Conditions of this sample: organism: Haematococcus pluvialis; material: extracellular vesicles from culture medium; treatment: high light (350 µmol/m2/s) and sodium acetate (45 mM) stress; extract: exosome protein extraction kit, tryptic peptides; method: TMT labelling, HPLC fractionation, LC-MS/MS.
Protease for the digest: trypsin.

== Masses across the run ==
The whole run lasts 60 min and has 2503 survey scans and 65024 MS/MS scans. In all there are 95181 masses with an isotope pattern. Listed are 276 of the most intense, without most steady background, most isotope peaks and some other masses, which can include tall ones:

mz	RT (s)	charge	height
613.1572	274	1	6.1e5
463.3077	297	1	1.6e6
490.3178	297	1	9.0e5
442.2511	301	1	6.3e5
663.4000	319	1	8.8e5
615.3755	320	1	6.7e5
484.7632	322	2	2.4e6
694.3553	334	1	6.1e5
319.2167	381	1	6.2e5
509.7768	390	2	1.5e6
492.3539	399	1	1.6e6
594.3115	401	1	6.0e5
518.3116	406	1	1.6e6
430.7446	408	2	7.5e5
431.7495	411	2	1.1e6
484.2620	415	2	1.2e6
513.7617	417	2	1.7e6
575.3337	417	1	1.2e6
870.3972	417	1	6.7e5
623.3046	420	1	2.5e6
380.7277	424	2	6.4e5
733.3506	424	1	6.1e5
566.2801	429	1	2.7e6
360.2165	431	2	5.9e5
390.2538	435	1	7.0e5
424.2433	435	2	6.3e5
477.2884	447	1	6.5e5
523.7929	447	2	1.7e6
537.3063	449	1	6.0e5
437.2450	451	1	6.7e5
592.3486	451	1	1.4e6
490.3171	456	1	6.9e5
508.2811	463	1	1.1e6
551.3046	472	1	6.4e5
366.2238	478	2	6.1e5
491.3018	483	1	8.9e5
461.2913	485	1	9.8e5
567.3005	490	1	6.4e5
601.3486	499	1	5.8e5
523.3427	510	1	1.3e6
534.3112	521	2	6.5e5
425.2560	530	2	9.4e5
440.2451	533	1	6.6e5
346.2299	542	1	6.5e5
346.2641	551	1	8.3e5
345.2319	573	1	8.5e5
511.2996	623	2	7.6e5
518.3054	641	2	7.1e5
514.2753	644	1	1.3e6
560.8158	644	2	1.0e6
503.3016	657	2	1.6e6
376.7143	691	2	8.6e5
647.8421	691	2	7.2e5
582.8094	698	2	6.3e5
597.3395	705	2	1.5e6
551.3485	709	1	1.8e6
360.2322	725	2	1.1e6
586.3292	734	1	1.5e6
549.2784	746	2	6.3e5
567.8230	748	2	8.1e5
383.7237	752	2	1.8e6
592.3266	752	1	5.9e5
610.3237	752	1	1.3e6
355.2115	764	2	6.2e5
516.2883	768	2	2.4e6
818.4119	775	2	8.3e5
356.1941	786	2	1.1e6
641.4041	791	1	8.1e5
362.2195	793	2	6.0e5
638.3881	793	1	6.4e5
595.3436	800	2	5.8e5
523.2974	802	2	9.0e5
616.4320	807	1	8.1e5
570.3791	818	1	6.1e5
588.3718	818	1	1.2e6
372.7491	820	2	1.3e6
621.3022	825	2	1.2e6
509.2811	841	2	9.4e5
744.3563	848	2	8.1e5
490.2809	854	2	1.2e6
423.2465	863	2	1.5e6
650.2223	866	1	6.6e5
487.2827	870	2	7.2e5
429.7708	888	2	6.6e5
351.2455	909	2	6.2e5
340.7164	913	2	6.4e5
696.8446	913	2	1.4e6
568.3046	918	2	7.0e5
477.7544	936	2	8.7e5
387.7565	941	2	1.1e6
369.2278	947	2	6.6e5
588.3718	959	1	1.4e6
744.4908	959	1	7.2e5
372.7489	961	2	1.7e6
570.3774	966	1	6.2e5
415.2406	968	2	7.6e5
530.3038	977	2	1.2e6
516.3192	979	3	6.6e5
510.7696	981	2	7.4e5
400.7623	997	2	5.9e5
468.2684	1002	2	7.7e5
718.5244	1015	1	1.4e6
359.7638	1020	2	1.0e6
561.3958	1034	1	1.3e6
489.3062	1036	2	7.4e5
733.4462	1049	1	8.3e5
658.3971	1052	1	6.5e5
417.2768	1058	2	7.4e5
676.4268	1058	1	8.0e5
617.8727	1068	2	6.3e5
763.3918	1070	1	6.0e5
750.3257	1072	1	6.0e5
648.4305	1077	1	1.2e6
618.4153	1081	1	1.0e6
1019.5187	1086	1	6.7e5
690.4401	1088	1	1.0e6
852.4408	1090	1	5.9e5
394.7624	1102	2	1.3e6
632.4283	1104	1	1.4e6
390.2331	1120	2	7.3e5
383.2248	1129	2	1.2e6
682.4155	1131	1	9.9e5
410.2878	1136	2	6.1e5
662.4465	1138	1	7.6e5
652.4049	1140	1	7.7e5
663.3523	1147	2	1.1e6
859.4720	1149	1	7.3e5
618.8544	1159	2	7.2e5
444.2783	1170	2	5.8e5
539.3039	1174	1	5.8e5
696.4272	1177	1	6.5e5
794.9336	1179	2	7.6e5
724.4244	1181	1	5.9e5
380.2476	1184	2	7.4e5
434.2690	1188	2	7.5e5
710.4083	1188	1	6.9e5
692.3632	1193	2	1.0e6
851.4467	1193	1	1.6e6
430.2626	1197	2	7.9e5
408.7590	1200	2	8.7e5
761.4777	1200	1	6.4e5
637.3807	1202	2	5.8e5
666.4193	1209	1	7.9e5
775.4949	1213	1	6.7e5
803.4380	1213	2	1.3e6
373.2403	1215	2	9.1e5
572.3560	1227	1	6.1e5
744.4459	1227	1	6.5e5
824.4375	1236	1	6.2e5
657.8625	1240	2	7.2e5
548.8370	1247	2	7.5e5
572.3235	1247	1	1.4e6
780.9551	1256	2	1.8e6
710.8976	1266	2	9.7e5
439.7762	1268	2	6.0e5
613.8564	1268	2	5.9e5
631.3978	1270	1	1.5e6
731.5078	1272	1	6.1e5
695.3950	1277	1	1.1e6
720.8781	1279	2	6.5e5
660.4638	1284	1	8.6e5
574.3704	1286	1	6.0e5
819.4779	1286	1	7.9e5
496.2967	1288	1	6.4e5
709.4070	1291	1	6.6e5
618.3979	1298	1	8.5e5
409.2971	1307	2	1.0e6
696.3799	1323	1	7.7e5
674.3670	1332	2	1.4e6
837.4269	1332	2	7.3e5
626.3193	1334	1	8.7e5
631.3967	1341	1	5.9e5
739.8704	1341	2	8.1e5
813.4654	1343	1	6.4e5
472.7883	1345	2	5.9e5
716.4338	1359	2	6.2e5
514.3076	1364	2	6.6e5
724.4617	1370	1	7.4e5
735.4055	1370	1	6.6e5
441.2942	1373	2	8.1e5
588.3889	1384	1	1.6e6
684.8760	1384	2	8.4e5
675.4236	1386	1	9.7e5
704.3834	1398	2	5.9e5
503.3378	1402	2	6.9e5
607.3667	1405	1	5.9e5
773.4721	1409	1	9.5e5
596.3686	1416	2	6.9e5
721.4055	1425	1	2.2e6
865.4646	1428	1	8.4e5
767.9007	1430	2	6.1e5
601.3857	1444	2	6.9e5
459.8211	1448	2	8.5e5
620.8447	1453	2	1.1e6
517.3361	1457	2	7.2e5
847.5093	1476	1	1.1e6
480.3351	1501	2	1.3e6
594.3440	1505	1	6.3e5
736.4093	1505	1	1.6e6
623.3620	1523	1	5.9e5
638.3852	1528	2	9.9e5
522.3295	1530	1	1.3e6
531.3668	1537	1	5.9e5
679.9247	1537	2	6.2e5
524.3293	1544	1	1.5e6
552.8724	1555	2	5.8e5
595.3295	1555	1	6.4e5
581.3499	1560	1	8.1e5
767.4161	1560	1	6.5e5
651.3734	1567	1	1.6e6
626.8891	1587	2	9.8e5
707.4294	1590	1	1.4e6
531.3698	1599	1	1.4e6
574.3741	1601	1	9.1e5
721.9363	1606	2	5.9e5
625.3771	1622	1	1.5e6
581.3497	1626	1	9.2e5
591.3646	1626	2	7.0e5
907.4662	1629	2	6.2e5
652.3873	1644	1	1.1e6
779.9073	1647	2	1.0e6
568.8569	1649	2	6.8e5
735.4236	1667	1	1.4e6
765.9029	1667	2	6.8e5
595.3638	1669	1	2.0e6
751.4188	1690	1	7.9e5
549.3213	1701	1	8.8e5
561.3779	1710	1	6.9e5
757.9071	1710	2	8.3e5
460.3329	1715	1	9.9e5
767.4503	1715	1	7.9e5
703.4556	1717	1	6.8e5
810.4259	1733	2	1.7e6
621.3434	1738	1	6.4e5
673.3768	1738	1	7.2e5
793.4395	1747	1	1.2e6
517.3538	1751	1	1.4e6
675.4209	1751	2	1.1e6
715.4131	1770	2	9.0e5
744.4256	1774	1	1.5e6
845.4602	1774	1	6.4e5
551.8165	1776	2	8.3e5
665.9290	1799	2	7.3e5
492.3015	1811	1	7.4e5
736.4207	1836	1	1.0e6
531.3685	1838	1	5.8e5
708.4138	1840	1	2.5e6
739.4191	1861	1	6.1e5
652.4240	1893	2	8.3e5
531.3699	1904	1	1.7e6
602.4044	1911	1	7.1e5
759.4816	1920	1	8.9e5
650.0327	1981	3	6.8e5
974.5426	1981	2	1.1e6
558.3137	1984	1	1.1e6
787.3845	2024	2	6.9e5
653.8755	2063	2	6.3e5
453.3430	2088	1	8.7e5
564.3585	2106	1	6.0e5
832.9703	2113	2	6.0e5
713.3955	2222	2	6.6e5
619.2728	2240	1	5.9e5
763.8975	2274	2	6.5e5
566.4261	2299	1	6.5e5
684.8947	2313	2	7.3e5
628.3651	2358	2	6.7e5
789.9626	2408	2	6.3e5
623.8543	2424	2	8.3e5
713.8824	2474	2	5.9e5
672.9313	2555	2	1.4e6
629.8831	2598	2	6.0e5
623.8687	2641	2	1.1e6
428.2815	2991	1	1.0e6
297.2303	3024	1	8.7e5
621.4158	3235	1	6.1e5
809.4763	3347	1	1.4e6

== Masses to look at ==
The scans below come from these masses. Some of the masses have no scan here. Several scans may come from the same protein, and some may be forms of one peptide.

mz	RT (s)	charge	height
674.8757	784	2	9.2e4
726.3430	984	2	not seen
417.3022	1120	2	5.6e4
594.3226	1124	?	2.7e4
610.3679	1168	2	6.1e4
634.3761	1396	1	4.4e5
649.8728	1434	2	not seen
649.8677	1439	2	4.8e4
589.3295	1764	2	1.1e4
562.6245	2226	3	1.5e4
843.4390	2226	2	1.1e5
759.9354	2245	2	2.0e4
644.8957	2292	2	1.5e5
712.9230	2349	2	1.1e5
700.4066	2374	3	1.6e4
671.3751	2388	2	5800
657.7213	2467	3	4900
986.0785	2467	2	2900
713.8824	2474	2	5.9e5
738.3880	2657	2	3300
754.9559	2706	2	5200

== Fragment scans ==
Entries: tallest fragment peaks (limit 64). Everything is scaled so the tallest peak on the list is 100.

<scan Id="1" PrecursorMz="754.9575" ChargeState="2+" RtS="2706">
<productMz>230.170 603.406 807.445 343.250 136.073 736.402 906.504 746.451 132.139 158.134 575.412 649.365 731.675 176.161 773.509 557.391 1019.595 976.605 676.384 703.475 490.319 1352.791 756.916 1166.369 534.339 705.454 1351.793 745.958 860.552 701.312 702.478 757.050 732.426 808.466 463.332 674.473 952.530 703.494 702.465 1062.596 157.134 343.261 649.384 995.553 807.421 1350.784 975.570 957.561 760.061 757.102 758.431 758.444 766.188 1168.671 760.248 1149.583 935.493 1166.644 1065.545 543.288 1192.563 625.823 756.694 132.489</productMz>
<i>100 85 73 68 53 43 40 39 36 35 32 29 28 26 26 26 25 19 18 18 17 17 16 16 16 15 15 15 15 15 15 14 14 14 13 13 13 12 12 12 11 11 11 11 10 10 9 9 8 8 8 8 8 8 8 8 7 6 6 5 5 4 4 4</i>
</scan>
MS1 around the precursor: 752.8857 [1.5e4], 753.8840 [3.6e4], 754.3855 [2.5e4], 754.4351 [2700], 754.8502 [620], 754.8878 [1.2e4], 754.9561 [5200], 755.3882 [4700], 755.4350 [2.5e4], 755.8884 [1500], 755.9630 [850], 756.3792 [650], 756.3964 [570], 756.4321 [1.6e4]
Interpretation: [TMT6plex]-LFLVASDSAK[TMT6plex] (high, 99%)
Protein: valine--tRNA ligase (HaLaN_07392, A0A699YXS4, Haematococcus lacustris)
Peaks accounted for: whole tag 230.170 | b1 343.250 | b2 490.319 | y3 534.339 | a3 575.412 | b3 603.406 | y4 649.365 | a4 674.473 | b4 702.478 | y5 736.402 | parent-H2O++ 745.958 | parent-NH3++ 746.451 | b5 773.509 | y6 807.445 | b6 860.552 | y7 906.504 | b7-H2O 957.561 | b7 975.570 | y8 1019.595 | b8 1062.596 | y9 1166.644

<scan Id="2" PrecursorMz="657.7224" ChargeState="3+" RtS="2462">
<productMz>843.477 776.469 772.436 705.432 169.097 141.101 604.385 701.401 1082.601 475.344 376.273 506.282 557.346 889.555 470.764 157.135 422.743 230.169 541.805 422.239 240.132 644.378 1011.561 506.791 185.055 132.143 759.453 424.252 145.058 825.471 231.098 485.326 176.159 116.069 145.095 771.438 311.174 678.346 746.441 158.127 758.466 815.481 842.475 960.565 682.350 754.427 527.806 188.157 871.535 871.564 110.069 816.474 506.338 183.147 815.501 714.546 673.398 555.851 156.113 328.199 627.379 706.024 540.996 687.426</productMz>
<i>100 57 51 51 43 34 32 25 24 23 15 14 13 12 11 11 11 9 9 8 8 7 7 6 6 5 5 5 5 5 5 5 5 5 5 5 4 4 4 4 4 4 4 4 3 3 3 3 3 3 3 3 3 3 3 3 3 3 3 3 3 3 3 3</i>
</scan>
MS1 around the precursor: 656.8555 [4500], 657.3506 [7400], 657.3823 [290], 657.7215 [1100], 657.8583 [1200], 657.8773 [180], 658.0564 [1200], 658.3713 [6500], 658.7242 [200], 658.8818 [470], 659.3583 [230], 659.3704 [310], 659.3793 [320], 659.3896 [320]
Interpretation: [TMT6plex]-LVDSGAAPAAIATEVK[TMT6plex] (high, 99%)
Protein: Eukaryotic initiation factor (HaLaN_20793, A0A699ZM13, Haematococcus lacustris)
Peaks accounted for: int(AP-CO) 141.101 | int(SG) 145.058 | int(AP) 169.097 | whole tag 230.169 | int(TE) 231.098 | int(AAP) 240.132 | y1 376.273 | int(PAAIA) 424.252 | y2 475.344 | b3 557.346 | y3 604.385 | b4 644.378 | y4-H2O 687.426 | b5 701.401 | y4 705.432 | b6-H2O 754.427 | y5-H2O 758.466 | y5-NH3 759.453 | b6 772.436 | y5 776.469 | a7 815.481 | b7-H2O 825.471 | b7 843.477 | y6-H2O 871.535 | y6 889.555 | b9 1011.561 | b10 1082.601

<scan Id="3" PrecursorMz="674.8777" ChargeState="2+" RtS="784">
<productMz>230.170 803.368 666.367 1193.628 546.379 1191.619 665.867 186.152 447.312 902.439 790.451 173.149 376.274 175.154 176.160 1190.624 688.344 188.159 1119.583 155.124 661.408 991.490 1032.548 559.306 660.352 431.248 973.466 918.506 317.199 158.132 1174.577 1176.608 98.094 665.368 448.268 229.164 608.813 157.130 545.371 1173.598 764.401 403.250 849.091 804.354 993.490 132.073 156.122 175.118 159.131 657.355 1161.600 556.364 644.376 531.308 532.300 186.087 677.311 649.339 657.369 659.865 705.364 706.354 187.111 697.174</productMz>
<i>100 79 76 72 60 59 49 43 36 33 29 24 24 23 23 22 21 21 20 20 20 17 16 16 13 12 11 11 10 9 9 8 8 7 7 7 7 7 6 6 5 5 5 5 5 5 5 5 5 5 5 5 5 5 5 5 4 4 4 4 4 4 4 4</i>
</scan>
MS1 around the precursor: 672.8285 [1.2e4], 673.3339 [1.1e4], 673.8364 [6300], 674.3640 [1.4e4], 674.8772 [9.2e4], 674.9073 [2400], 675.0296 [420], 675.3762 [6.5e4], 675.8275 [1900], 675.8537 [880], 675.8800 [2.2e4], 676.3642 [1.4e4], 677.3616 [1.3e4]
Interpretation: [TMT6plex]-SNQEDVAK[TMT6plex] (high, 99%)
Protein: Uncharacterized protein (HaLaN_04217, A0A699YG85, Haematococcus lacustris)
Peaks accounted for: whole tag 230.170 | b1 317.199 | y1 376.274 | a2 403.250 | b2 431.248 | y2 447.312 | a3 531.308 | y3 546.379 | b3 559.306 | y4-NH3 644.376 | a4 660.352 | y4 661.408 | parent-H2O++ 665.867 | parent-NH3++ 666.367 | b4 688.344 | y5 790.451 | b5 803.368 | b6 902.439 | y6 918.506 | b7 973.466 | y7 1032.548

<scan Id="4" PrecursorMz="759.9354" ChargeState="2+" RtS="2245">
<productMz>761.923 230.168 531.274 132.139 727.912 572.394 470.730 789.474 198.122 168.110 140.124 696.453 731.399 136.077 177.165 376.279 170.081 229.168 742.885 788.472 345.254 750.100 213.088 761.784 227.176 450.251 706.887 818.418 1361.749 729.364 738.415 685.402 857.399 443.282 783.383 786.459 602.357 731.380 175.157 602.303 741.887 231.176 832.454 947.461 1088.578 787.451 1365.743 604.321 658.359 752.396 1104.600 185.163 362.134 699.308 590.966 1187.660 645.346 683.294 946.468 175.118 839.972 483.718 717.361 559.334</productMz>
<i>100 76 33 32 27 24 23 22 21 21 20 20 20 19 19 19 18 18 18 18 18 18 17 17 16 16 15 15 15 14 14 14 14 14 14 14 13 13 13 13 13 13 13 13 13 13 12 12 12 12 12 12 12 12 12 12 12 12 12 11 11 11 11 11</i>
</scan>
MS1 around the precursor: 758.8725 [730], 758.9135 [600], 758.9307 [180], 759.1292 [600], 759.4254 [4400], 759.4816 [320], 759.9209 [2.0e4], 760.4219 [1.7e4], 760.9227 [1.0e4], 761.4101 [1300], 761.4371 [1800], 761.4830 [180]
Interpretation: [TMT6plex]-WDSLSEPVK[TMT6plex] (fairly high, 90%)
Protein: CTP synthase (HaLaN_01274, A0A699YIB2, Haematococcus lacustris)
Peaks accounted for: whole tag 230.168 | y1 376.279 | b2 531.274 | y3 572.394 | b4 731.399 | y5 788.472 | b5 818.418 | b6 947.461

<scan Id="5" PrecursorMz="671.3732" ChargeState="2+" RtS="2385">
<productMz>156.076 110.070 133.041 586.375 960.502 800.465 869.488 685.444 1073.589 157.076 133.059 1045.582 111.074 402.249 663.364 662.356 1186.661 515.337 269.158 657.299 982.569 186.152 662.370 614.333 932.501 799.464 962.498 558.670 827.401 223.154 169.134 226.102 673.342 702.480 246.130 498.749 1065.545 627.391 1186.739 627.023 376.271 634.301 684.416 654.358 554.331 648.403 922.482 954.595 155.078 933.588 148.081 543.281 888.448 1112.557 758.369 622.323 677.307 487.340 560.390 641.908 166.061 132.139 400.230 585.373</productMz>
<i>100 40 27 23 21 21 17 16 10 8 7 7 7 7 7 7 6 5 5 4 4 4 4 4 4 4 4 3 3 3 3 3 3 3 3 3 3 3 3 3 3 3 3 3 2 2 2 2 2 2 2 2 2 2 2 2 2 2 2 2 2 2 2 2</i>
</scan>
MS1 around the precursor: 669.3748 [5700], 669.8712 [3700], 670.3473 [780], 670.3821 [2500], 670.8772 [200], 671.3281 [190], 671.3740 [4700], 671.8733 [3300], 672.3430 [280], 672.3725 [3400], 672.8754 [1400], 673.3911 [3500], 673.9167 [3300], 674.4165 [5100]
Interpretation: [TMT6plex]-TAIAVDC[Carbamidomethyl]ILH (high, 99%)
Protein: ATP synthase subunit alpha (HaLaN_03720, A0A699YR74, Haematococcus lacustris)
Peaks accounted for: imm(H) 110.070 | imm(H) iso1 111.074 | imm(C(cam)) 133.041 | y1 156.076 | y2 269.158 | b2 402.249 | a3 487.340 | b3 515.337 | b4 586.375 | y5 657.299 | parent-H2O++ 662.370 | b5 685.444 | b6 800.465 | y7 827.401 | y8-H2O 922.482 | a7 932.501 | b7 960.502 | a8 1045.582 | b8 1073.589 | b9 1186.661

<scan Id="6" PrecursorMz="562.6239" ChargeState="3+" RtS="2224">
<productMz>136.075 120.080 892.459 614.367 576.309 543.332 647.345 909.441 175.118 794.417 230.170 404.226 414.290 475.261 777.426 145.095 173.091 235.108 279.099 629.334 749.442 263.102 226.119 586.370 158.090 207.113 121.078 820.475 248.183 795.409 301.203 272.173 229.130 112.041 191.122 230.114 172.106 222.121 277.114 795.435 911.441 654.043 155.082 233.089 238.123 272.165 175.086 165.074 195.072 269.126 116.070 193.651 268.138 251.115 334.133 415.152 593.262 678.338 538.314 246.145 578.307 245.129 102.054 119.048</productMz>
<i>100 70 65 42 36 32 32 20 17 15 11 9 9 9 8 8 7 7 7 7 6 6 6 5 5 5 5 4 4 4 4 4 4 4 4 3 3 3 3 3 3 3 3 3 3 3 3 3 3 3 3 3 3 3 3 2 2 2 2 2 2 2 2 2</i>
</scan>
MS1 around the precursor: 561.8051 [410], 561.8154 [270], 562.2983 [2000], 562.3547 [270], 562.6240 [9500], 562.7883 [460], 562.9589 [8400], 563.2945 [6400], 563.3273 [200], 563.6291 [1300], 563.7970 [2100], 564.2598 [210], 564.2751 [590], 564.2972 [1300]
Interpretation: [TMT6plex]-ALEAYDFATATQR (high, 99%)
Protein: valine--tRNA ligase (HaLaN_07392, A0A699YXS4, Haematococcus lacustris)
Peaks accounted for: imm(E) 102.054 | imm(F) 120.080 | imm(Y) 136.075 | int(AT-CO) 145.095 | int(AT-H2O) 155.082 | y1-NH3 158.090 | int(AT) 173.091 | y1 175.118 | int(AY-CO) 207.113 | y4-H2O++ 229.130 | int(TQ) 230.114 | whole tag 230.170 | int(AY) 235.108 | int(DF) 263.102 | int(YD) 279.099 | b1 301.203 | y3 404.226 | b2 414.290 | y4 475.261 | b3 543.332 | y5 576.309 | a4 586.370 | b4 614.367 | y6-H2O 629.334 | y6 647.345 | a5 749.442 | b5 777.426 | y7 794.417 | b6 892.459 | y8 909.441

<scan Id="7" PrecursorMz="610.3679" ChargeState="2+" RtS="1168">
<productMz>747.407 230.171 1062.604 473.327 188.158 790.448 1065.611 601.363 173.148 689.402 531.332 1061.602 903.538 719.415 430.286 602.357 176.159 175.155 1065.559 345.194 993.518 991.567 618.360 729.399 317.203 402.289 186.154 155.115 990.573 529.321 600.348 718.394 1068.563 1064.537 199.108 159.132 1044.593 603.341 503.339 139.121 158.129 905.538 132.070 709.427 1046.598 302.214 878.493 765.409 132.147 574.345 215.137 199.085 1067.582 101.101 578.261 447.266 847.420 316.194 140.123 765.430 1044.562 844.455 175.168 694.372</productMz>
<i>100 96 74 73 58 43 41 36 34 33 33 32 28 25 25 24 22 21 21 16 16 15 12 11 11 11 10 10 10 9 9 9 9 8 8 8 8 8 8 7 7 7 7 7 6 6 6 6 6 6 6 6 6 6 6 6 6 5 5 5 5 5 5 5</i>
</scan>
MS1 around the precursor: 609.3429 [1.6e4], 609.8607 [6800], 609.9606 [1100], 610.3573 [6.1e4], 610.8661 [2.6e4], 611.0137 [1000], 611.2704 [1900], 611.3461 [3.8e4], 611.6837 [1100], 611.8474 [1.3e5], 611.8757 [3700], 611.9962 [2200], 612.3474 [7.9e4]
Interpretation: [TMT6plex]-SLTSEPK[TMT6plex] (medium, 80%)
Protein: TPR_REGION domain-containing protein (HaLaN_13502, A0A699Z5X9, Haematococcus lacustris), if the peptide is right
Peaks accounted for: whole tag 230.171 | b1 317.203 | a2 402.289 | b2 430.286 | y2 473.327 | a3 503.339 | b3 531.332 | b4-H2O 600.348 | parent-H2O++ 601.363 | b4 618.360 | y4 689.402 | a5 719.415 | b5-H2O 729.399 | b5 747.407 | y5 790.448 | b6 844.455 | y6 903.538

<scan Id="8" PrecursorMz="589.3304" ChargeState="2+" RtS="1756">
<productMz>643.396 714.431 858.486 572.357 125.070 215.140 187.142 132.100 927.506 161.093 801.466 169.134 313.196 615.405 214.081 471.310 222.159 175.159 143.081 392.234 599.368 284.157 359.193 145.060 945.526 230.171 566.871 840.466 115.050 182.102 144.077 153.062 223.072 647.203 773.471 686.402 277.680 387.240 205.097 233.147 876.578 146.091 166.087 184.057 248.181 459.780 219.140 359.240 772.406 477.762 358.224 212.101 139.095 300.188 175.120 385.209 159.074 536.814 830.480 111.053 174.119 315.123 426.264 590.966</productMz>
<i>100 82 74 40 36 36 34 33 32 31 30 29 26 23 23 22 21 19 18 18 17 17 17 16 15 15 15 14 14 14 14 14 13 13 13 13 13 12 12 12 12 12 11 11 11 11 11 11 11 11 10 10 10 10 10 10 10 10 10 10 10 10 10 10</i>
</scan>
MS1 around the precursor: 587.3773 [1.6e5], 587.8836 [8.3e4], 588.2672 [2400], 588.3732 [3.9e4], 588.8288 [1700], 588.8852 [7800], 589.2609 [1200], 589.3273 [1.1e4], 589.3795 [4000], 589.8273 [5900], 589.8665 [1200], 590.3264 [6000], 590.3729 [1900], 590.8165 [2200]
Interpretation: [TMT6plex]-QITAASGSTL (high, 99%)
Protein: Serine incorporator (HaLaN_17026, A0A699ZVL4, Haematococcus lacustris)
Peaks accounted for: y1 132.100 | int(AA) 143.081 | int(SG) 145.060 | int(AS) 159.074 | y2-H2O 215.140 | whole tag 230.171 | y2 233.147 | b1 358.224 | y4-H2O 359.193 | b2 471.310 | b3 572.357 | b4 643.396 | b5 714.431 | a6 773.471 | b6 801.466 | b7-H2O 840.466 | b7 858.486 | b8-H2O 927.506 | b8 945.526

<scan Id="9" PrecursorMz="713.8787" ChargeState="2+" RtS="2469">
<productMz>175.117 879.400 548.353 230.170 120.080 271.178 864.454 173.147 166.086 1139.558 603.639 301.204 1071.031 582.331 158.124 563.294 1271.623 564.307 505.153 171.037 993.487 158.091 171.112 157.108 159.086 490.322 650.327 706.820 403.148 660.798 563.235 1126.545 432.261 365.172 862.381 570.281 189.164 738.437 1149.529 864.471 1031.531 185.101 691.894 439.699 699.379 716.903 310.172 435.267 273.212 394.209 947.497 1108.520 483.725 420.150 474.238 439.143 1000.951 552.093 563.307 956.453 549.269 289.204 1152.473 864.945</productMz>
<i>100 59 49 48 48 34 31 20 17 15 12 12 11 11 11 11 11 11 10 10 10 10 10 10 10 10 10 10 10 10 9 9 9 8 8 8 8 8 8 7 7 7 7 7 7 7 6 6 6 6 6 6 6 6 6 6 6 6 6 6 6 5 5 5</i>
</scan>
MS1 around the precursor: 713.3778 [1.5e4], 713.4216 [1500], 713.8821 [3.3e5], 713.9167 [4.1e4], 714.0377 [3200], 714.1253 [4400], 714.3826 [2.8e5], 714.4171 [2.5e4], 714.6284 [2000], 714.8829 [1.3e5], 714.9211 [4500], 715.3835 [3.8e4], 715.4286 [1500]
Interpretation: [TMT6plex]-AFDSNDIFIR (high, 99%)
Protein: Small ribosomal subunit protein uS8c (rps8, A0A0S2IDX6, Haematococcus lacustris)
Peaks accounted for: imm(F) 120.080 | y1-H2O 157.108 | y1-NH3 158.091 | y1 175.117 | whole tag 230.170 | y2-NH3 271.178 | a1 273.212 | b1 301.204 | y3 435.267 | y4 548.353 | b3 563.307 | b4 650.327 | b6-NH3 862.381 | y7 864.454 | b6 879.400 | y9-H2O 1108.520 | y9 1126.545 | b8 1139.558

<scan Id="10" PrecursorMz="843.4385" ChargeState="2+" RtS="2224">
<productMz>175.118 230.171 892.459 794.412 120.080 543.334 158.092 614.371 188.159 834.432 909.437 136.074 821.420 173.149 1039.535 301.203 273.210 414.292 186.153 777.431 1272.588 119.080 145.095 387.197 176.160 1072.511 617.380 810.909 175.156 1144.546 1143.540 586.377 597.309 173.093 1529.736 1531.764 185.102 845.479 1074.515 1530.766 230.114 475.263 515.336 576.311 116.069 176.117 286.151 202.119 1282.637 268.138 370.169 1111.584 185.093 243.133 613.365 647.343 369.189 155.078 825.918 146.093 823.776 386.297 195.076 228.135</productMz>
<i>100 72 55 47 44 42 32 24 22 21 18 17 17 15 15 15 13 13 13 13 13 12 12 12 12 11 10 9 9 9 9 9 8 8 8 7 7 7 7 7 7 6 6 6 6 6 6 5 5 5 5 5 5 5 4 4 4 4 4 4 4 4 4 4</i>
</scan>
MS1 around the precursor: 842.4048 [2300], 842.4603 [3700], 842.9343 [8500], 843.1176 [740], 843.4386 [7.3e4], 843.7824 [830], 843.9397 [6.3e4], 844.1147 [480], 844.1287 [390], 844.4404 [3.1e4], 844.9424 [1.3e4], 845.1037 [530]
Same neutral mass as scan 6, in a different charge state and at about the same time. Recurring here: scan 6's b5, b6, y1, y4, y5, y6, y7 and y8.
Interpretation: [TMT6plex]-ALEAYDFATATQR (high, 99%)
Protein: valine--tRNA ligase (HaLaN_07392, A0A699YXS4, Haematococcus lacustris)
Peaks accounted for: imm(F) 120.080 | imm(Y) 136.074 | int(AT-CO) 145.095 | y1-NH3 158.092 | int(AT) 173.093 | y1 175.118 | int(TQ-CO) 202.119 | int(TQ) 230.114 | whole tag 230.171 | int(LE) 243.133 | a1 273.210 | y2-NH3 286.151 | b1 301.203 | a2 386.297 | y3-NH3 387.197 | b2 414.292 | y4 475.263 | a3 515.336 | b3 543.334 | y5 576.311 | a4 586.377 | b4 614.371 | y6 647.343 | b5 777.431 | y7 794.412 | parent-H2O++ 834.432 | b6 892.459 | y8 909.437 | b7 1039.535 | y9 1072.511 | y10 1143.540 | y10 iso1 1144.546 | y11 1272.588 | b10 1282.637

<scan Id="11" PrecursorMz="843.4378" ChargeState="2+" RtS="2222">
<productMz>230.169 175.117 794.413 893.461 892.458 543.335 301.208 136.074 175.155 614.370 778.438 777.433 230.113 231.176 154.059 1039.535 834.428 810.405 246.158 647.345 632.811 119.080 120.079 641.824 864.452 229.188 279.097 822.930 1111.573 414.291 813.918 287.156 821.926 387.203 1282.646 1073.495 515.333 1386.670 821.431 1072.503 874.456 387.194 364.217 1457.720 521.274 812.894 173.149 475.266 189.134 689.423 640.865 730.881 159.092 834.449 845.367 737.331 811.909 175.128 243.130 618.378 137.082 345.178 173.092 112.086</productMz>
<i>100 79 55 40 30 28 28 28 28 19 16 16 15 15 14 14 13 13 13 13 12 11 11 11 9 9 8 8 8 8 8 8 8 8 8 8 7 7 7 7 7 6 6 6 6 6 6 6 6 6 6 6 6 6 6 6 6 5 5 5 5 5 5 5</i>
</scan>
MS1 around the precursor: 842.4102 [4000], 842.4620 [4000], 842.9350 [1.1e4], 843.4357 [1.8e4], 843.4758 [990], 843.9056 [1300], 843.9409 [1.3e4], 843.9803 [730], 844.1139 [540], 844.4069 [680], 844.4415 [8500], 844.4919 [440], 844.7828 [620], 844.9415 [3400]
Same precursor as scan 10 and at about the same time. The peaks in common include scan 10's b6, b7, b10, y1, y4, y6, y7 and y9.
Interpretation: [TMT6plex]-ALEAYDFATATQR (high, 99%)
Protein: valine--tRNA ligase (HaLaN_07392, A0A699YXS4, Haematococcus lacustris)
Peaks accounted for: imm(R-NH3) 112.086 | imm(F) 120.079 | imm(Y) 136.074 | int(AT) 173.092 | y1 175.117 | int(TQ) 230.113 | whole tag 230.169 | int(YD) 279.097 | b1 301.208 | int(ATAT) 345.178 | y3-NH3 387.203 | b2 414.291 | y4 475.266 | a3 515.333 | b3 543.335 | b4 614.370 | y6 647.345 | b5 777.433 | y7 794.413 | parent-H2O++ 834.428 | b6-H2O 874.456 | b6 892.458 | b7 1039.535 | y9 1072.503 | b10 1282.646

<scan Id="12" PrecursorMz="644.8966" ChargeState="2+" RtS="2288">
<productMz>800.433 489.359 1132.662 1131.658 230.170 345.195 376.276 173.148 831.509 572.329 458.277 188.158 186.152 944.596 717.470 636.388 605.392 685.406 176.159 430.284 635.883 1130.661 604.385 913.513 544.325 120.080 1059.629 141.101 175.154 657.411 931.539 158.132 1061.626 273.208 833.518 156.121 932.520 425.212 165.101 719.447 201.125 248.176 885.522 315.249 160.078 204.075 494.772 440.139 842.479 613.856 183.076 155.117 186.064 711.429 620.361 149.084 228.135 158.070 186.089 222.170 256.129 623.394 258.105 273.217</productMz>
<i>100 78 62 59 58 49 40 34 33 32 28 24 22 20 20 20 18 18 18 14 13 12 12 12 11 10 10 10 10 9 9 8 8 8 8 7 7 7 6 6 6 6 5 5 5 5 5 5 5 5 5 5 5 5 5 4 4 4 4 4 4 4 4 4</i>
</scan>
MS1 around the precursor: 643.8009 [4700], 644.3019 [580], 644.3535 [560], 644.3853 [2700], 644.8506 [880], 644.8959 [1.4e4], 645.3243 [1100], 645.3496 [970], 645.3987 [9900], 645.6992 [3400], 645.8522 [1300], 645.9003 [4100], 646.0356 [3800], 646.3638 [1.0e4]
Interpretation: [TMT6plex]-DINLDIK[TMT6plex] (fairly high, 85%); [TMT6plex]-DINIDLK[TMT6plex] (very low, 10%)
Protein: valine--tRNA ligase (HaLaN_07392, A0A699YXS4, Haematococcus lacustris)
Fragments explained for the first candidate: int(IN) 228.135 | whole tag 230.170 | b1 345.195 | y1 376.276 | a2 430.284 | b2 458.277 | y2 489.359 | a3 544.325 | b3 572.329 | y3 604.385 | parent-H2O++ 635.883 | parent-NH3++ 636.388 | a4 657.411 | b4 685.406 | y4 717.470 | b5 800.433 | y5 831.509 | a6 885.522 | b6 913.513 | y6 944.596

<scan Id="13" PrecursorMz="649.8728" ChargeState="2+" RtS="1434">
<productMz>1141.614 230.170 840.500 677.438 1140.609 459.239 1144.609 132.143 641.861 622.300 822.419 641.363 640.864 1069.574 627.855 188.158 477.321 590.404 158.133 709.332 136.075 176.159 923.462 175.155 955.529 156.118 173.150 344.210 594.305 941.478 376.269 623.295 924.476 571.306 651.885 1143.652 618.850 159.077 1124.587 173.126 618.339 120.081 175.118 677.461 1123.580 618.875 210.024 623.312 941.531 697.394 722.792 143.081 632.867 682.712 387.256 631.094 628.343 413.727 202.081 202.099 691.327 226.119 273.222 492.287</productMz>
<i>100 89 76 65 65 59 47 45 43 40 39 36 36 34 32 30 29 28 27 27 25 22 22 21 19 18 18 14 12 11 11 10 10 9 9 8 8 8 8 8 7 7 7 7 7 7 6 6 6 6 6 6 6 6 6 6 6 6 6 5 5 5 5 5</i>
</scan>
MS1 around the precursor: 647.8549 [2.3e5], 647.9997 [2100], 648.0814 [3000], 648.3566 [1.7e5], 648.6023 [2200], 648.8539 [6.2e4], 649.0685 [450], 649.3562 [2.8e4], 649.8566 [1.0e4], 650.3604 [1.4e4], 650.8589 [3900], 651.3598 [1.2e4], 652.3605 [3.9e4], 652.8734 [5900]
Interpretation: [TMT6plex]-NDYSLTK[TMT6plex] (high, 99%)
Protein: valine--tRNA ligase (HaLaN_07392, A0A699YXS4, Haematococcus lacustris)
Peaks accounted for: imm(Y) 136.075 | whole tag 230.170 | b1 344.210 | y1 376.269 | b2 459.239 | y2 477.321 | y3 590.404 | a3 594.305 | b3 622.300 | parent-H2O++ 640.864 | parent-H2O++ iso1 641.363 | parent-H2O++ iso2 641.861 | y4 677.438 | b4-H2O 691.327 | b4 709.332 | b5 822.419 | y5 840.500 | b6 923.462 | y6 955.529

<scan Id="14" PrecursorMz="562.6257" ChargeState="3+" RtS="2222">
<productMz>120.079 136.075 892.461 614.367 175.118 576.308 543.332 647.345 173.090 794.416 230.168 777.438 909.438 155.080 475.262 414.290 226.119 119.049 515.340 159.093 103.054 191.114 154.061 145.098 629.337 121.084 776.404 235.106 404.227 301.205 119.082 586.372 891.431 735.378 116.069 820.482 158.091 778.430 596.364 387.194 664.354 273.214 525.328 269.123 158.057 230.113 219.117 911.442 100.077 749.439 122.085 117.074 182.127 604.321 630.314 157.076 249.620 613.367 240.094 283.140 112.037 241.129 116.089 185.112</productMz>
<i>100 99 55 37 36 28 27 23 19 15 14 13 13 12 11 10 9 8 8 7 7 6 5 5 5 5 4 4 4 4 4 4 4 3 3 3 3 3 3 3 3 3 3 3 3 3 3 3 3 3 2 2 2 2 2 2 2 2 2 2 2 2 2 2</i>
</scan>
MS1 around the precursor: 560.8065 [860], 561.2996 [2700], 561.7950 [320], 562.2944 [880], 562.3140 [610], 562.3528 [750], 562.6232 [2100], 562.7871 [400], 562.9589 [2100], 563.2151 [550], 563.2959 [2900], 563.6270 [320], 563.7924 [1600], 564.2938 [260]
The same precursor as scan 6 and at about the same time. Recurring here: that scan's b6, y1, y3, y4, y5, y6, y7 and y8.
Interpretation: [TMT6plex]-ALEAYDFATATQR (high, 99%)
Protein: valine--tRNA ligase (HaLaN_07392, A0A699YXS4, Haematococcus lacustris)
Peaks accounted for: imm(F) 120.079 | imm(F) iso1 121.084 | imm(Y) 136.075 | int(AT-CO) 145.098 | int(AT-H2O) 155.080 | y1-NH3 158.091 | int(AT) 173.090 | y1 175.118 | int(TQ) 230.113 | whole tag 230.168 | int(AY) 235.106 | a1 273.214 | b1 301.205 | y3-NH3 387.194 | y3 404.227 | b2 414.290 | y4 475.262 | a3 515.340 | b3-H2O 525.328 | b3 543.332 | y5 576.308 | a4 586.372 | b4-H2O 596.364 | b4 614.367 | y6-H2O 629.337 | y6-NH3 630.314 | y6 647.345 | a5 749.439 | y7-H2O 776.404 | b5 777.438 | y7 794.416 | y8-H2O 891.431 | b6 892.461 | y8 909.438

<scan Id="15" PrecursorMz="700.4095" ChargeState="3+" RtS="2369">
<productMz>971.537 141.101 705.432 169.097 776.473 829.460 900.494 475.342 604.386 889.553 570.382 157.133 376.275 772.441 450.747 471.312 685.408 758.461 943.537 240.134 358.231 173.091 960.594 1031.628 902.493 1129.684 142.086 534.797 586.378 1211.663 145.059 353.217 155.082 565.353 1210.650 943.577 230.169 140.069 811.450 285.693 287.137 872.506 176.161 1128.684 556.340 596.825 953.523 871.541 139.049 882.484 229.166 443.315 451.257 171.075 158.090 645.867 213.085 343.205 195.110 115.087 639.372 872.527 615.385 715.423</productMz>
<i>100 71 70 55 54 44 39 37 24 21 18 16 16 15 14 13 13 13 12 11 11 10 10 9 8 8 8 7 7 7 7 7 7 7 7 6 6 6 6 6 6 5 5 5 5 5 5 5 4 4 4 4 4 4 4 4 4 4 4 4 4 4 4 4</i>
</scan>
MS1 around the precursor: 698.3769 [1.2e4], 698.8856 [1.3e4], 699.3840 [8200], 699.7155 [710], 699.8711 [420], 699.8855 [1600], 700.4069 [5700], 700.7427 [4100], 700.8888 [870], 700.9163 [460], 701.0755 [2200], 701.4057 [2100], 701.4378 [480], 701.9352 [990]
Relative to scan 2, this peptide measures about 128.06 Da heavier. The peaks in common include scan 2's y1, y2, y3, y4, y5 and y6. Moved by the same mass: that scan's b3 to 685.408 (b4 here), b4 to 772.441 (b5 here), b5 to 829.460 (b6 here), b6 to 900.494 (b7 here), b7 to 971.537 (b8 here).
Interpretation: [TMT6plex]-QLVDSGAAPAAIATEVK[TMT6plex] (high, 99%)
Protein: Eukaryotic initiation factor (HaLaN_20793, A0A699ZM13, Haematococcus lacustris)
Peaks accounted for: int(AP-CO) 141.101 | int(SG) 145.059 | int(AT-H2O) 155.082 | int(AP) 169.097 | int(AT) 173.091 | whole tag 230.169 | int(AAP) 240.134 | int(SGAA) 287.137 | y4++ 353.217 | b1 358.231 | y1 376.275 | a2 443.315 | b2 471.312 | y2 475.342 | y9-NH3++ 556.340 | b3 570.382 | y3-H2O 586.378 | y3 604.386 | b4 685.408 | y4 705.432 | y5-H2O 758.461 | b5 772.441 | y5 776.473 | b6-H2O 811.450 | b6 829.460 | y6-H2O 871.541 | a7 872.506 | y6-NH3 872.527 | b7-H2O 882.484 | y6 889.553 | b7 900.494 | a8 943.537 | y7-NH3 943.577 | b8-H2O 953.523 | y7 960.594 | b8 971.537 | y8 1031.628 | y9 1128.684 | b11 1210.650 | b11 iso1 1211.663

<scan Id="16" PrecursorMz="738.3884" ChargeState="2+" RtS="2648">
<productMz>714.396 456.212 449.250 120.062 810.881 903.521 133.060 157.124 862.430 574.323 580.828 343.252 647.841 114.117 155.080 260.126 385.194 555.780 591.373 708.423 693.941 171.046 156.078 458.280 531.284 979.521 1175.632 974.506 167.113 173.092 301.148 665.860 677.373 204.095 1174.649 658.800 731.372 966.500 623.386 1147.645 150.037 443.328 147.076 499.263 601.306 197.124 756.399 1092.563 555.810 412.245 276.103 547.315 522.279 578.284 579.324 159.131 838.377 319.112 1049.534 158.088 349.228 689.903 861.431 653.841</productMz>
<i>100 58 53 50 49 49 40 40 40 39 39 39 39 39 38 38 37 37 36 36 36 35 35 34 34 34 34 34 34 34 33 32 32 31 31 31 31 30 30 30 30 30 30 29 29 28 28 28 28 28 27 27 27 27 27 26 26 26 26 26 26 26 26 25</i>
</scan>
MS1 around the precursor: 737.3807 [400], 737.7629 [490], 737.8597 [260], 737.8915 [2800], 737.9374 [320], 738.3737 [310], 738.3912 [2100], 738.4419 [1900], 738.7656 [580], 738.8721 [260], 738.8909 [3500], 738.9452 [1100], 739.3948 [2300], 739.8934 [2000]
Interpretation: [TMT6plex]-AADGGLM[Oxidation]LSLPGQ via the M+1 peak (very low, 30%)
Protein: Uncharacterized protein (HaLaN_21108, A0A699ZMV6, Haematococcus lacustris), if the peptide is right
Peaks accounted for: y1 147.076 | y2 204.095 | y3 301.148 | b5 601.306 | b6 714.396 | b7 861.431 | b7 iso1 862.430 | b8 974.506 | b10 1174.649

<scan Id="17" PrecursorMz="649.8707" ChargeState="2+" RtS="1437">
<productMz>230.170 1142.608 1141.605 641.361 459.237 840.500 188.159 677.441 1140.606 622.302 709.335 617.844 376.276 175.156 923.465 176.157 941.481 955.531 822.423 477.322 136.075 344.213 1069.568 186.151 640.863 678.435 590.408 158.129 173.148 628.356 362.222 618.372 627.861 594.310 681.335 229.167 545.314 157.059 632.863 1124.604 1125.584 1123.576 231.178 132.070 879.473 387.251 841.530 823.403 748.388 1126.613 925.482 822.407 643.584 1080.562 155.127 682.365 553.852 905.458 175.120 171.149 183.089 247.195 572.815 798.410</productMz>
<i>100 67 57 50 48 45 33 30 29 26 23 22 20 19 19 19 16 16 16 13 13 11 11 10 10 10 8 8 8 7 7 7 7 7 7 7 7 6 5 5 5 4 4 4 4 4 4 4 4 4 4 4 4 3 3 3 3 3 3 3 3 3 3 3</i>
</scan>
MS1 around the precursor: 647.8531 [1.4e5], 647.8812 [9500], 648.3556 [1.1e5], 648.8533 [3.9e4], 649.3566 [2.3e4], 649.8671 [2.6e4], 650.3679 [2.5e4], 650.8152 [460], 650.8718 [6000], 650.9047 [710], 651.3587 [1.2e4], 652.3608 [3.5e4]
Same precursor as scan 13 and at about the same time. Shared peaks include scan 13's b5, b6, y1, y2, y3, y4, y5 and y6.
Interpretation: [TMT6plex]-NDYSLTK[TMT6plex] (high, 99%)
Protein: valine--tRNA ligase (HaLaN_07392, A0A699YXS4, Haematococcus lacustris)
Peaks accounted for: imm(Y) 136.075 | whole tag 230.170 | b1 344.213 | y1 376.276 | b2 459.237 | y2 477.322 | y3 590.408 | a3 594.310 | b3 622.302 | parent-H2O++ 640.863 | parent-NH3++ 641.361 | y4 677.441 | b4 709.335 | b5 822.423 | y5 840.500 | b6-H2O 905.458 | b6 923.465 | y6 955.531

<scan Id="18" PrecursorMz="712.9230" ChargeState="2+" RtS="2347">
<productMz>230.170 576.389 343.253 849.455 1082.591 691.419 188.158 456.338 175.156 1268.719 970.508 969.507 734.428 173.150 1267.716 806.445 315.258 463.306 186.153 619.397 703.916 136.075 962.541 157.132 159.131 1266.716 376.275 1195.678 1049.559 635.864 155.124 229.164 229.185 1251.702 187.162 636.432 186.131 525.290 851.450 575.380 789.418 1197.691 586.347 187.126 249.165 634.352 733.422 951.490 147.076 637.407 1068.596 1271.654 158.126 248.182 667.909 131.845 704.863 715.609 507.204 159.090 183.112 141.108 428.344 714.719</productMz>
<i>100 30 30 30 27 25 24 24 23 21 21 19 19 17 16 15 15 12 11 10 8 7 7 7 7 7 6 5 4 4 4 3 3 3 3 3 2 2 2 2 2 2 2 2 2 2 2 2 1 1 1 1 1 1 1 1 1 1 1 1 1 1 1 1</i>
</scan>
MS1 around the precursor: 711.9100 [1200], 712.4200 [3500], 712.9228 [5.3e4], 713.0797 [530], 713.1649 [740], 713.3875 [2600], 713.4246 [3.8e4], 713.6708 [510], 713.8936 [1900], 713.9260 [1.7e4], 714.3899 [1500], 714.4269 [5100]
Interpretation: [TMT6plex]-IIYDDLSK[TMT6plex] (high, 99%)
Protein: ATP synthase subunit alpha (HaLaN_03720, A0A699YR74, Haematococcus lacustris)
Peaks accounted for: imm(Y) 136.075 | whole tag 230.170 | a1 315.258 | b1 343.253 | y1 376.275 | a2 428.344 | b2 456.338 | y2 463.306 | int(IYDD) 507.204 | y3 576.389 | b3 619.397 | y4 691.419 | parent-H2O++ 703.916 | b4 734.428 | y5-NH3 789.418 | y5 806.445 | b5 849.455 | y6-H2O 951.490 | b6 962.541 | y6 969.507 | y6 iso1 970.508 | b7 1049.559 | y7 1082.591

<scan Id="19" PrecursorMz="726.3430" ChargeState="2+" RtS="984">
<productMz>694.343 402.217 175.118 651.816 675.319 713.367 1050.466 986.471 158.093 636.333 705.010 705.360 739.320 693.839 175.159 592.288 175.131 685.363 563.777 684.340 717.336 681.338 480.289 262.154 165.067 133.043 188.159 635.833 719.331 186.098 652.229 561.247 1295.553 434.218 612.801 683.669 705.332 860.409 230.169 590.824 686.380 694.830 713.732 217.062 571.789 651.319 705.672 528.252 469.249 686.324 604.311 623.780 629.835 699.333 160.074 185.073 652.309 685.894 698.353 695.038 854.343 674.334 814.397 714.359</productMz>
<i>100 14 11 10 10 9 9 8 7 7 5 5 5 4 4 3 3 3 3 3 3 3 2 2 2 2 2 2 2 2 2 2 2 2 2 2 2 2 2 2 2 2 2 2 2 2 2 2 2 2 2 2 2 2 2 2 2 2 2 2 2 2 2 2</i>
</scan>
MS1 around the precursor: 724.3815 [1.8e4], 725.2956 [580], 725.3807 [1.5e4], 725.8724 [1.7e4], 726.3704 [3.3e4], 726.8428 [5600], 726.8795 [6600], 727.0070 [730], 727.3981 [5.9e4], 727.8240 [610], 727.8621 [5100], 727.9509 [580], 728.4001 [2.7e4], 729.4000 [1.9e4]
Interpretation: [TMT6plex]-GDPVDM[Oxidation]C[Carbamidomethyl]VASR (medium, 80%)
Protein: WD_REPEATS_REGION domain-containing protein (HaLaN_04768, A0A699Z2K1, Haematococcus lacustris), if the peptide is right
Peaks accounted for: imm(C(cam)) 133.043 | y1-NH3 158.093 | y1 175.118 | whole tag 230.169 | y2 262.154 | b2 402.217 | y5 592.288 | y6-CH4SO 675.319 | parent-CH4SO++ 694.343 | b5 713.367 | parent-H2O++ 717.336 | y6 739.320 | y7 854.343 | b6 860.409 | y9-CH4SO 986.471 | y9 1050.466

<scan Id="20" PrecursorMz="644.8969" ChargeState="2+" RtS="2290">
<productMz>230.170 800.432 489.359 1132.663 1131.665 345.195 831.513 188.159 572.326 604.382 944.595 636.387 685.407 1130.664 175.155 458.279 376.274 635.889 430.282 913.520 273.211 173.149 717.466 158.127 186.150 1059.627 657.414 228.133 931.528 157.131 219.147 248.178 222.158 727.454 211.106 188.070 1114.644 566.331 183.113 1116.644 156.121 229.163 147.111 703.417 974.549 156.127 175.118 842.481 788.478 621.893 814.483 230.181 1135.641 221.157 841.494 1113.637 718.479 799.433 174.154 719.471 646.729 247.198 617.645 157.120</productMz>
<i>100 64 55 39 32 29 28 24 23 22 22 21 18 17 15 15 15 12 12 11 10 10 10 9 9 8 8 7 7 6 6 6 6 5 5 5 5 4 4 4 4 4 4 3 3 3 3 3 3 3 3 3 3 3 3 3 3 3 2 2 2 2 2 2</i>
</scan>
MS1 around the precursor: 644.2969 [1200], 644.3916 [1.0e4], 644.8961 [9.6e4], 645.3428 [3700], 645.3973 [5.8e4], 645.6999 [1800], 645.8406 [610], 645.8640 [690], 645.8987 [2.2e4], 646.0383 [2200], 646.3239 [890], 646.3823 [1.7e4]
The same precursor as scan 12 and at about the same time. The peaks in common include scan 12's b5, b6, y1, y2, y3, y4, y5 and y6.
Interpretation: [TMT6plex]-DINLDIK[TMT6plex] (fairly high, 85%); [TMT6plex]-DINIDLK[TMT6plex] (very low, 10%)
Protein: valine--tRNA ligase (HaLaN_07392, A0A699YXS4, Haematococcus lacustris)
Fragments explained for the first candidate: int(IN) 228.133 | whole tag 230.170 | b1 345.195 | y1 376.274 | a2 430.282 | b2 458.279 | y2 489.359 | b3 572.326 | y3 604.382 | parent-H2O++ 635.889 | parent-NH3++ 636.387 | a4 657.414 | b4 685.407 | y4 717.466 | b5 800.432 | y5-NH3 814.483 | y5 831.513 | b6 913.520 | y6 944.595

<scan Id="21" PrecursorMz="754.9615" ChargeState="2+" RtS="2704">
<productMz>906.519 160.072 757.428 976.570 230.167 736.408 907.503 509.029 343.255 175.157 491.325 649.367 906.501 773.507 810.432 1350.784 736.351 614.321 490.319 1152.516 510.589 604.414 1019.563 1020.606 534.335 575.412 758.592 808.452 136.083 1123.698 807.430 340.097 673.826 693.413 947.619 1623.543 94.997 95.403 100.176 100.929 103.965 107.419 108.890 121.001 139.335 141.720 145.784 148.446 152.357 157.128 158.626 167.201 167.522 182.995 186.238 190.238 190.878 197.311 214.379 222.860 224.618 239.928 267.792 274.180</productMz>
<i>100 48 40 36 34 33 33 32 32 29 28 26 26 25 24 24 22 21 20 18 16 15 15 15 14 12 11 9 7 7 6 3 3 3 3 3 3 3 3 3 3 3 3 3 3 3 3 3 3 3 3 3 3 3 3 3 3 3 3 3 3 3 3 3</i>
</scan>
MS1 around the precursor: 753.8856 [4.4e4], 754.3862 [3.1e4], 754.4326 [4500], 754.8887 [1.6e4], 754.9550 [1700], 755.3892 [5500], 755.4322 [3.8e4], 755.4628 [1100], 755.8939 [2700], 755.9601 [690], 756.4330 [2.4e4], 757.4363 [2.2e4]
Same precursor as scan 1 and at about the same time. Shared peaks include scan 1's b1, b2, b5, y3, y4, y5, y6 and y7.
Interpretation: [TMT6plex]-LFLVASDSAK[TMT6plex] (high, 99%)
Protein: valine--tRNA ligase (HaLaN_07392, A0A699YXS4, Haematococcus lacustris)
Peaks accounted for: whole tag 230.167 | b1 343.255 | b2 490.319 | y3 534.335 | a3 575.412 | y4 649.367 | y5 736.408 | b5 773.507 | y6 807.430 | y7 906.501

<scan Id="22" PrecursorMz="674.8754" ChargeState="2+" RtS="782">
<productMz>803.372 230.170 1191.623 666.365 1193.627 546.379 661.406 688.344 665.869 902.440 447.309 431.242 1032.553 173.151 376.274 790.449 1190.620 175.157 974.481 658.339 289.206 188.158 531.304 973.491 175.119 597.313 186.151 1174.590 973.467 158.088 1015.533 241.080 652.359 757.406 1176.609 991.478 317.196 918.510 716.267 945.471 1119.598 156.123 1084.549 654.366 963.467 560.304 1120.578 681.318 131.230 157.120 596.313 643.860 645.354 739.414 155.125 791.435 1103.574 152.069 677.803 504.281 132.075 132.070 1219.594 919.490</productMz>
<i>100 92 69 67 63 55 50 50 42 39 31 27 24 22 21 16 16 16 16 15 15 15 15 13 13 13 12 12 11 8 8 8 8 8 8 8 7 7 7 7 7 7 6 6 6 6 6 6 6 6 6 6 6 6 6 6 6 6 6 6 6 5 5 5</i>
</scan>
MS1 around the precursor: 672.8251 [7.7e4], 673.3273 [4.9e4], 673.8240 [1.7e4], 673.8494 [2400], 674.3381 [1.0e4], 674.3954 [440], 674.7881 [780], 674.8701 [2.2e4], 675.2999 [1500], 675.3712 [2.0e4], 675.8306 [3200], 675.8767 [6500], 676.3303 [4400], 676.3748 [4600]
Same precursor as scan 3 and at about the same time. Recurring here: that scan's b6, y1, y2, y3, y4, y5, y6 and y7.
Interpretation: [TMT6plex]-SNQEDVAK[TMT6plex] (high, 99%)
Protein: Uncharacterized protein (HaLaN_04217, A0A699YG85, Haematococcus lacustris)
Peaks accounted for: whole tag 230.170 | a1 289.206 | y1 376.274 | b2 431.242 | y2 447.309 | a3 531.304 | y3 546.379 | y4 661.406 | parent-H2O++ 665.869 | parent-NH3++ 666.365 | b4 688.344 | y5 790.449 | b5 803.372 | b6 902.440 | y6 918.510 | y7-NH3 1015.533 | y7 1032.553

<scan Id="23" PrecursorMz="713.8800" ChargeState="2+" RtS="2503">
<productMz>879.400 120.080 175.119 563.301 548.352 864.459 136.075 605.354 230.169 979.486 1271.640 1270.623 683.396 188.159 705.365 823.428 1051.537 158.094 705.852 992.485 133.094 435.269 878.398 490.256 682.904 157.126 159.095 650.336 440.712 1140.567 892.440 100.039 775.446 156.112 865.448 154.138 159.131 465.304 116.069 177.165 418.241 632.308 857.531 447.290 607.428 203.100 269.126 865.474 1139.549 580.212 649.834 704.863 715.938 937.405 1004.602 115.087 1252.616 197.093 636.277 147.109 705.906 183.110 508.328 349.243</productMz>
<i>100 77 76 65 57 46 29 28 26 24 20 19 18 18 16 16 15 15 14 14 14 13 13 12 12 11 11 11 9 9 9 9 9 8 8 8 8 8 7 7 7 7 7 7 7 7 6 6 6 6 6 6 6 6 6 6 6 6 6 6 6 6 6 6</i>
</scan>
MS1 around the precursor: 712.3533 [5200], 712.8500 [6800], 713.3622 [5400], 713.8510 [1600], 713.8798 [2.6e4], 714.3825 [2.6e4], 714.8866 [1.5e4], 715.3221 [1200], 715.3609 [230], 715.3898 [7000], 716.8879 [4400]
Same precursor as scan 9. Shared peaks include that scan's b3, b4, b6, b8, y1, y3, y4 and y7.
Interpretation: [TMT6plex]-AFDSNDIFIR (high, 99%)
Protein: Small ribosomal subunit protein uS8c (rps8, A0A0S2IDX6, Haematococcus lacustris)
Peaks accounted for: imm(F) 120.080 | y1-NH3 158.094 | y1 175.119 | whole tag 230.169 | y3-NH3 418.241 | y3 435.269 | y4 548.352 | b3 563.301 | b4 650.336 | parent-H2O++ 704.863 | parent-NH3++ 705.365 | y7 864.459 | b6 879.400 | y8 979.486 | b7 992.485 | b8 1139.549

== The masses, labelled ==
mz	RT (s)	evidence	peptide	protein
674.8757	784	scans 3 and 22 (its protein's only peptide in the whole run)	[TMT6plex]-SNQEDVAK[TMT6plex]	Uncharacterized protein (A0A699YG85) (rests on one peptide)
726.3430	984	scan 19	[TMT6plex]-GDPVDM[Oxidation]C[Carbamidomethyl]VASR (uncertain)	WD_REPEATS_REGION domain-containing protein (A0A699Z2K1), if the peptide is right
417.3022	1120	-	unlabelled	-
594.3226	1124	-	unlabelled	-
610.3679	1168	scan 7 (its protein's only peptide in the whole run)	[TMT6plex]-SLTSEPK[TMT6plex] (uncertain)	TPR_REGION domain-containing protein (A0A699Z5X9), if the peptide is right (rests on one peptide)
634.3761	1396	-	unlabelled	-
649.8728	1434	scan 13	[TMT6plex]-NDYSLTK[TMT6plex]	valine--tRNA ligase (A0A699YXS4)
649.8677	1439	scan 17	[TMT6plex]-NDYSLTK[TMT6plex]	valine--tRNA ligase (A0A699YXS4)
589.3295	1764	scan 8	[TMT6plex]-QITAASGSTL	Serine incorporator (A0A699ZVL4)
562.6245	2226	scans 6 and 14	[TMT6plex]-ALEAYDFATATQR	valine--tRNA ligase (A0A699YXS4)
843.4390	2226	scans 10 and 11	[TMT6plex]-ALEAYDFATATQR	valine--tRNA ligase (A0A699YXS4)
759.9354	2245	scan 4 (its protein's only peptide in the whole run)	[TMT6plex]-WDSLSEPVK[TMT6plex]	CTP synthase (A0A699YIB2) (rests on one peptide)
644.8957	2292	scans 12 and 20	[TMT6plex]-DINLDIK[TMT6plex]	valine--tRNA ligase (A0A699YXS4)
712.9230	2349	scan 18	[TMT6plex]-IIYDDLSK[TMT6plex]	ATP synthase subunit alpha (A0A699YR74)
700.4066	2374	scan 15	[TMT6plex]-QLVDSGAAPAAIATEVK[TMT6plex]	Eukaryotic initiation factor (A0A699ZM13)
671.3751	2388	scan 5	[TMT6plex]-TAIAVDC[Carbamidomethyl]ILH	ATP synthase subunit alpha (A0A699YR74)
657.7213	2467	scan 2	[TMT6plex]-LVDSGAAPAAIATEVK[TMT6plex]	Eukaryotic initiation factor (A0A699ZM13)
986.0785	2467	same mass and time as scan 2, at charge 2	[TMT6plex]-LVDSGAAPAAIATEVK[TMT6plex]	Eukaryotic initiation factor (A0A699ZM13)
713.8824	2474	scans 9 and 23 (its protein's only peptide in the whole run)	[TMT6plex]-AFDSNDIFIR	rps8 (rests on one peptide)
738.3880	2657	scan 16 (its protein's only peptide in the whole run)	[TMT6plex]-AADGGLM[Oxidation]LSLPGQ via the M+1 peak (only a guess)	Uncharacterized protein (A0A699ZMV6), if the peptide is right (rests on one peptide)
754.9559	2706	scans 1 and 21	[TMT6plex]-LFLVASDSAK[TMT6plex]	valine--tRNA ligase (A0A699YXS4)

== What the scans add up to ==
- Scans 1, 6, 10, 11, 12, 13, 14, 17, 20 and 21: 4 peptides of valine--tRNA ligase (HaLaN_07392, A0A699YXS4, Haematococcus lacustris). These scans cover residues 3-9, 74-86, 201-207 and 212-221 of its 289 residues.
- Scans 2 and 15: 2 peptides of Eukaryotic initiation factor (HaLaN_20793, A0A699ZM13, Haematococcus lacustris). These scans cover residues 1-17 of its 141 residues.
- Scans 5 and 18: 2 peptides of ATP synthase subunit alpha (HaLaN_03720, A0A699YR74, Haematococcus lacustris). These scans cover residues 122-131 and 212-219 of its 566 residues.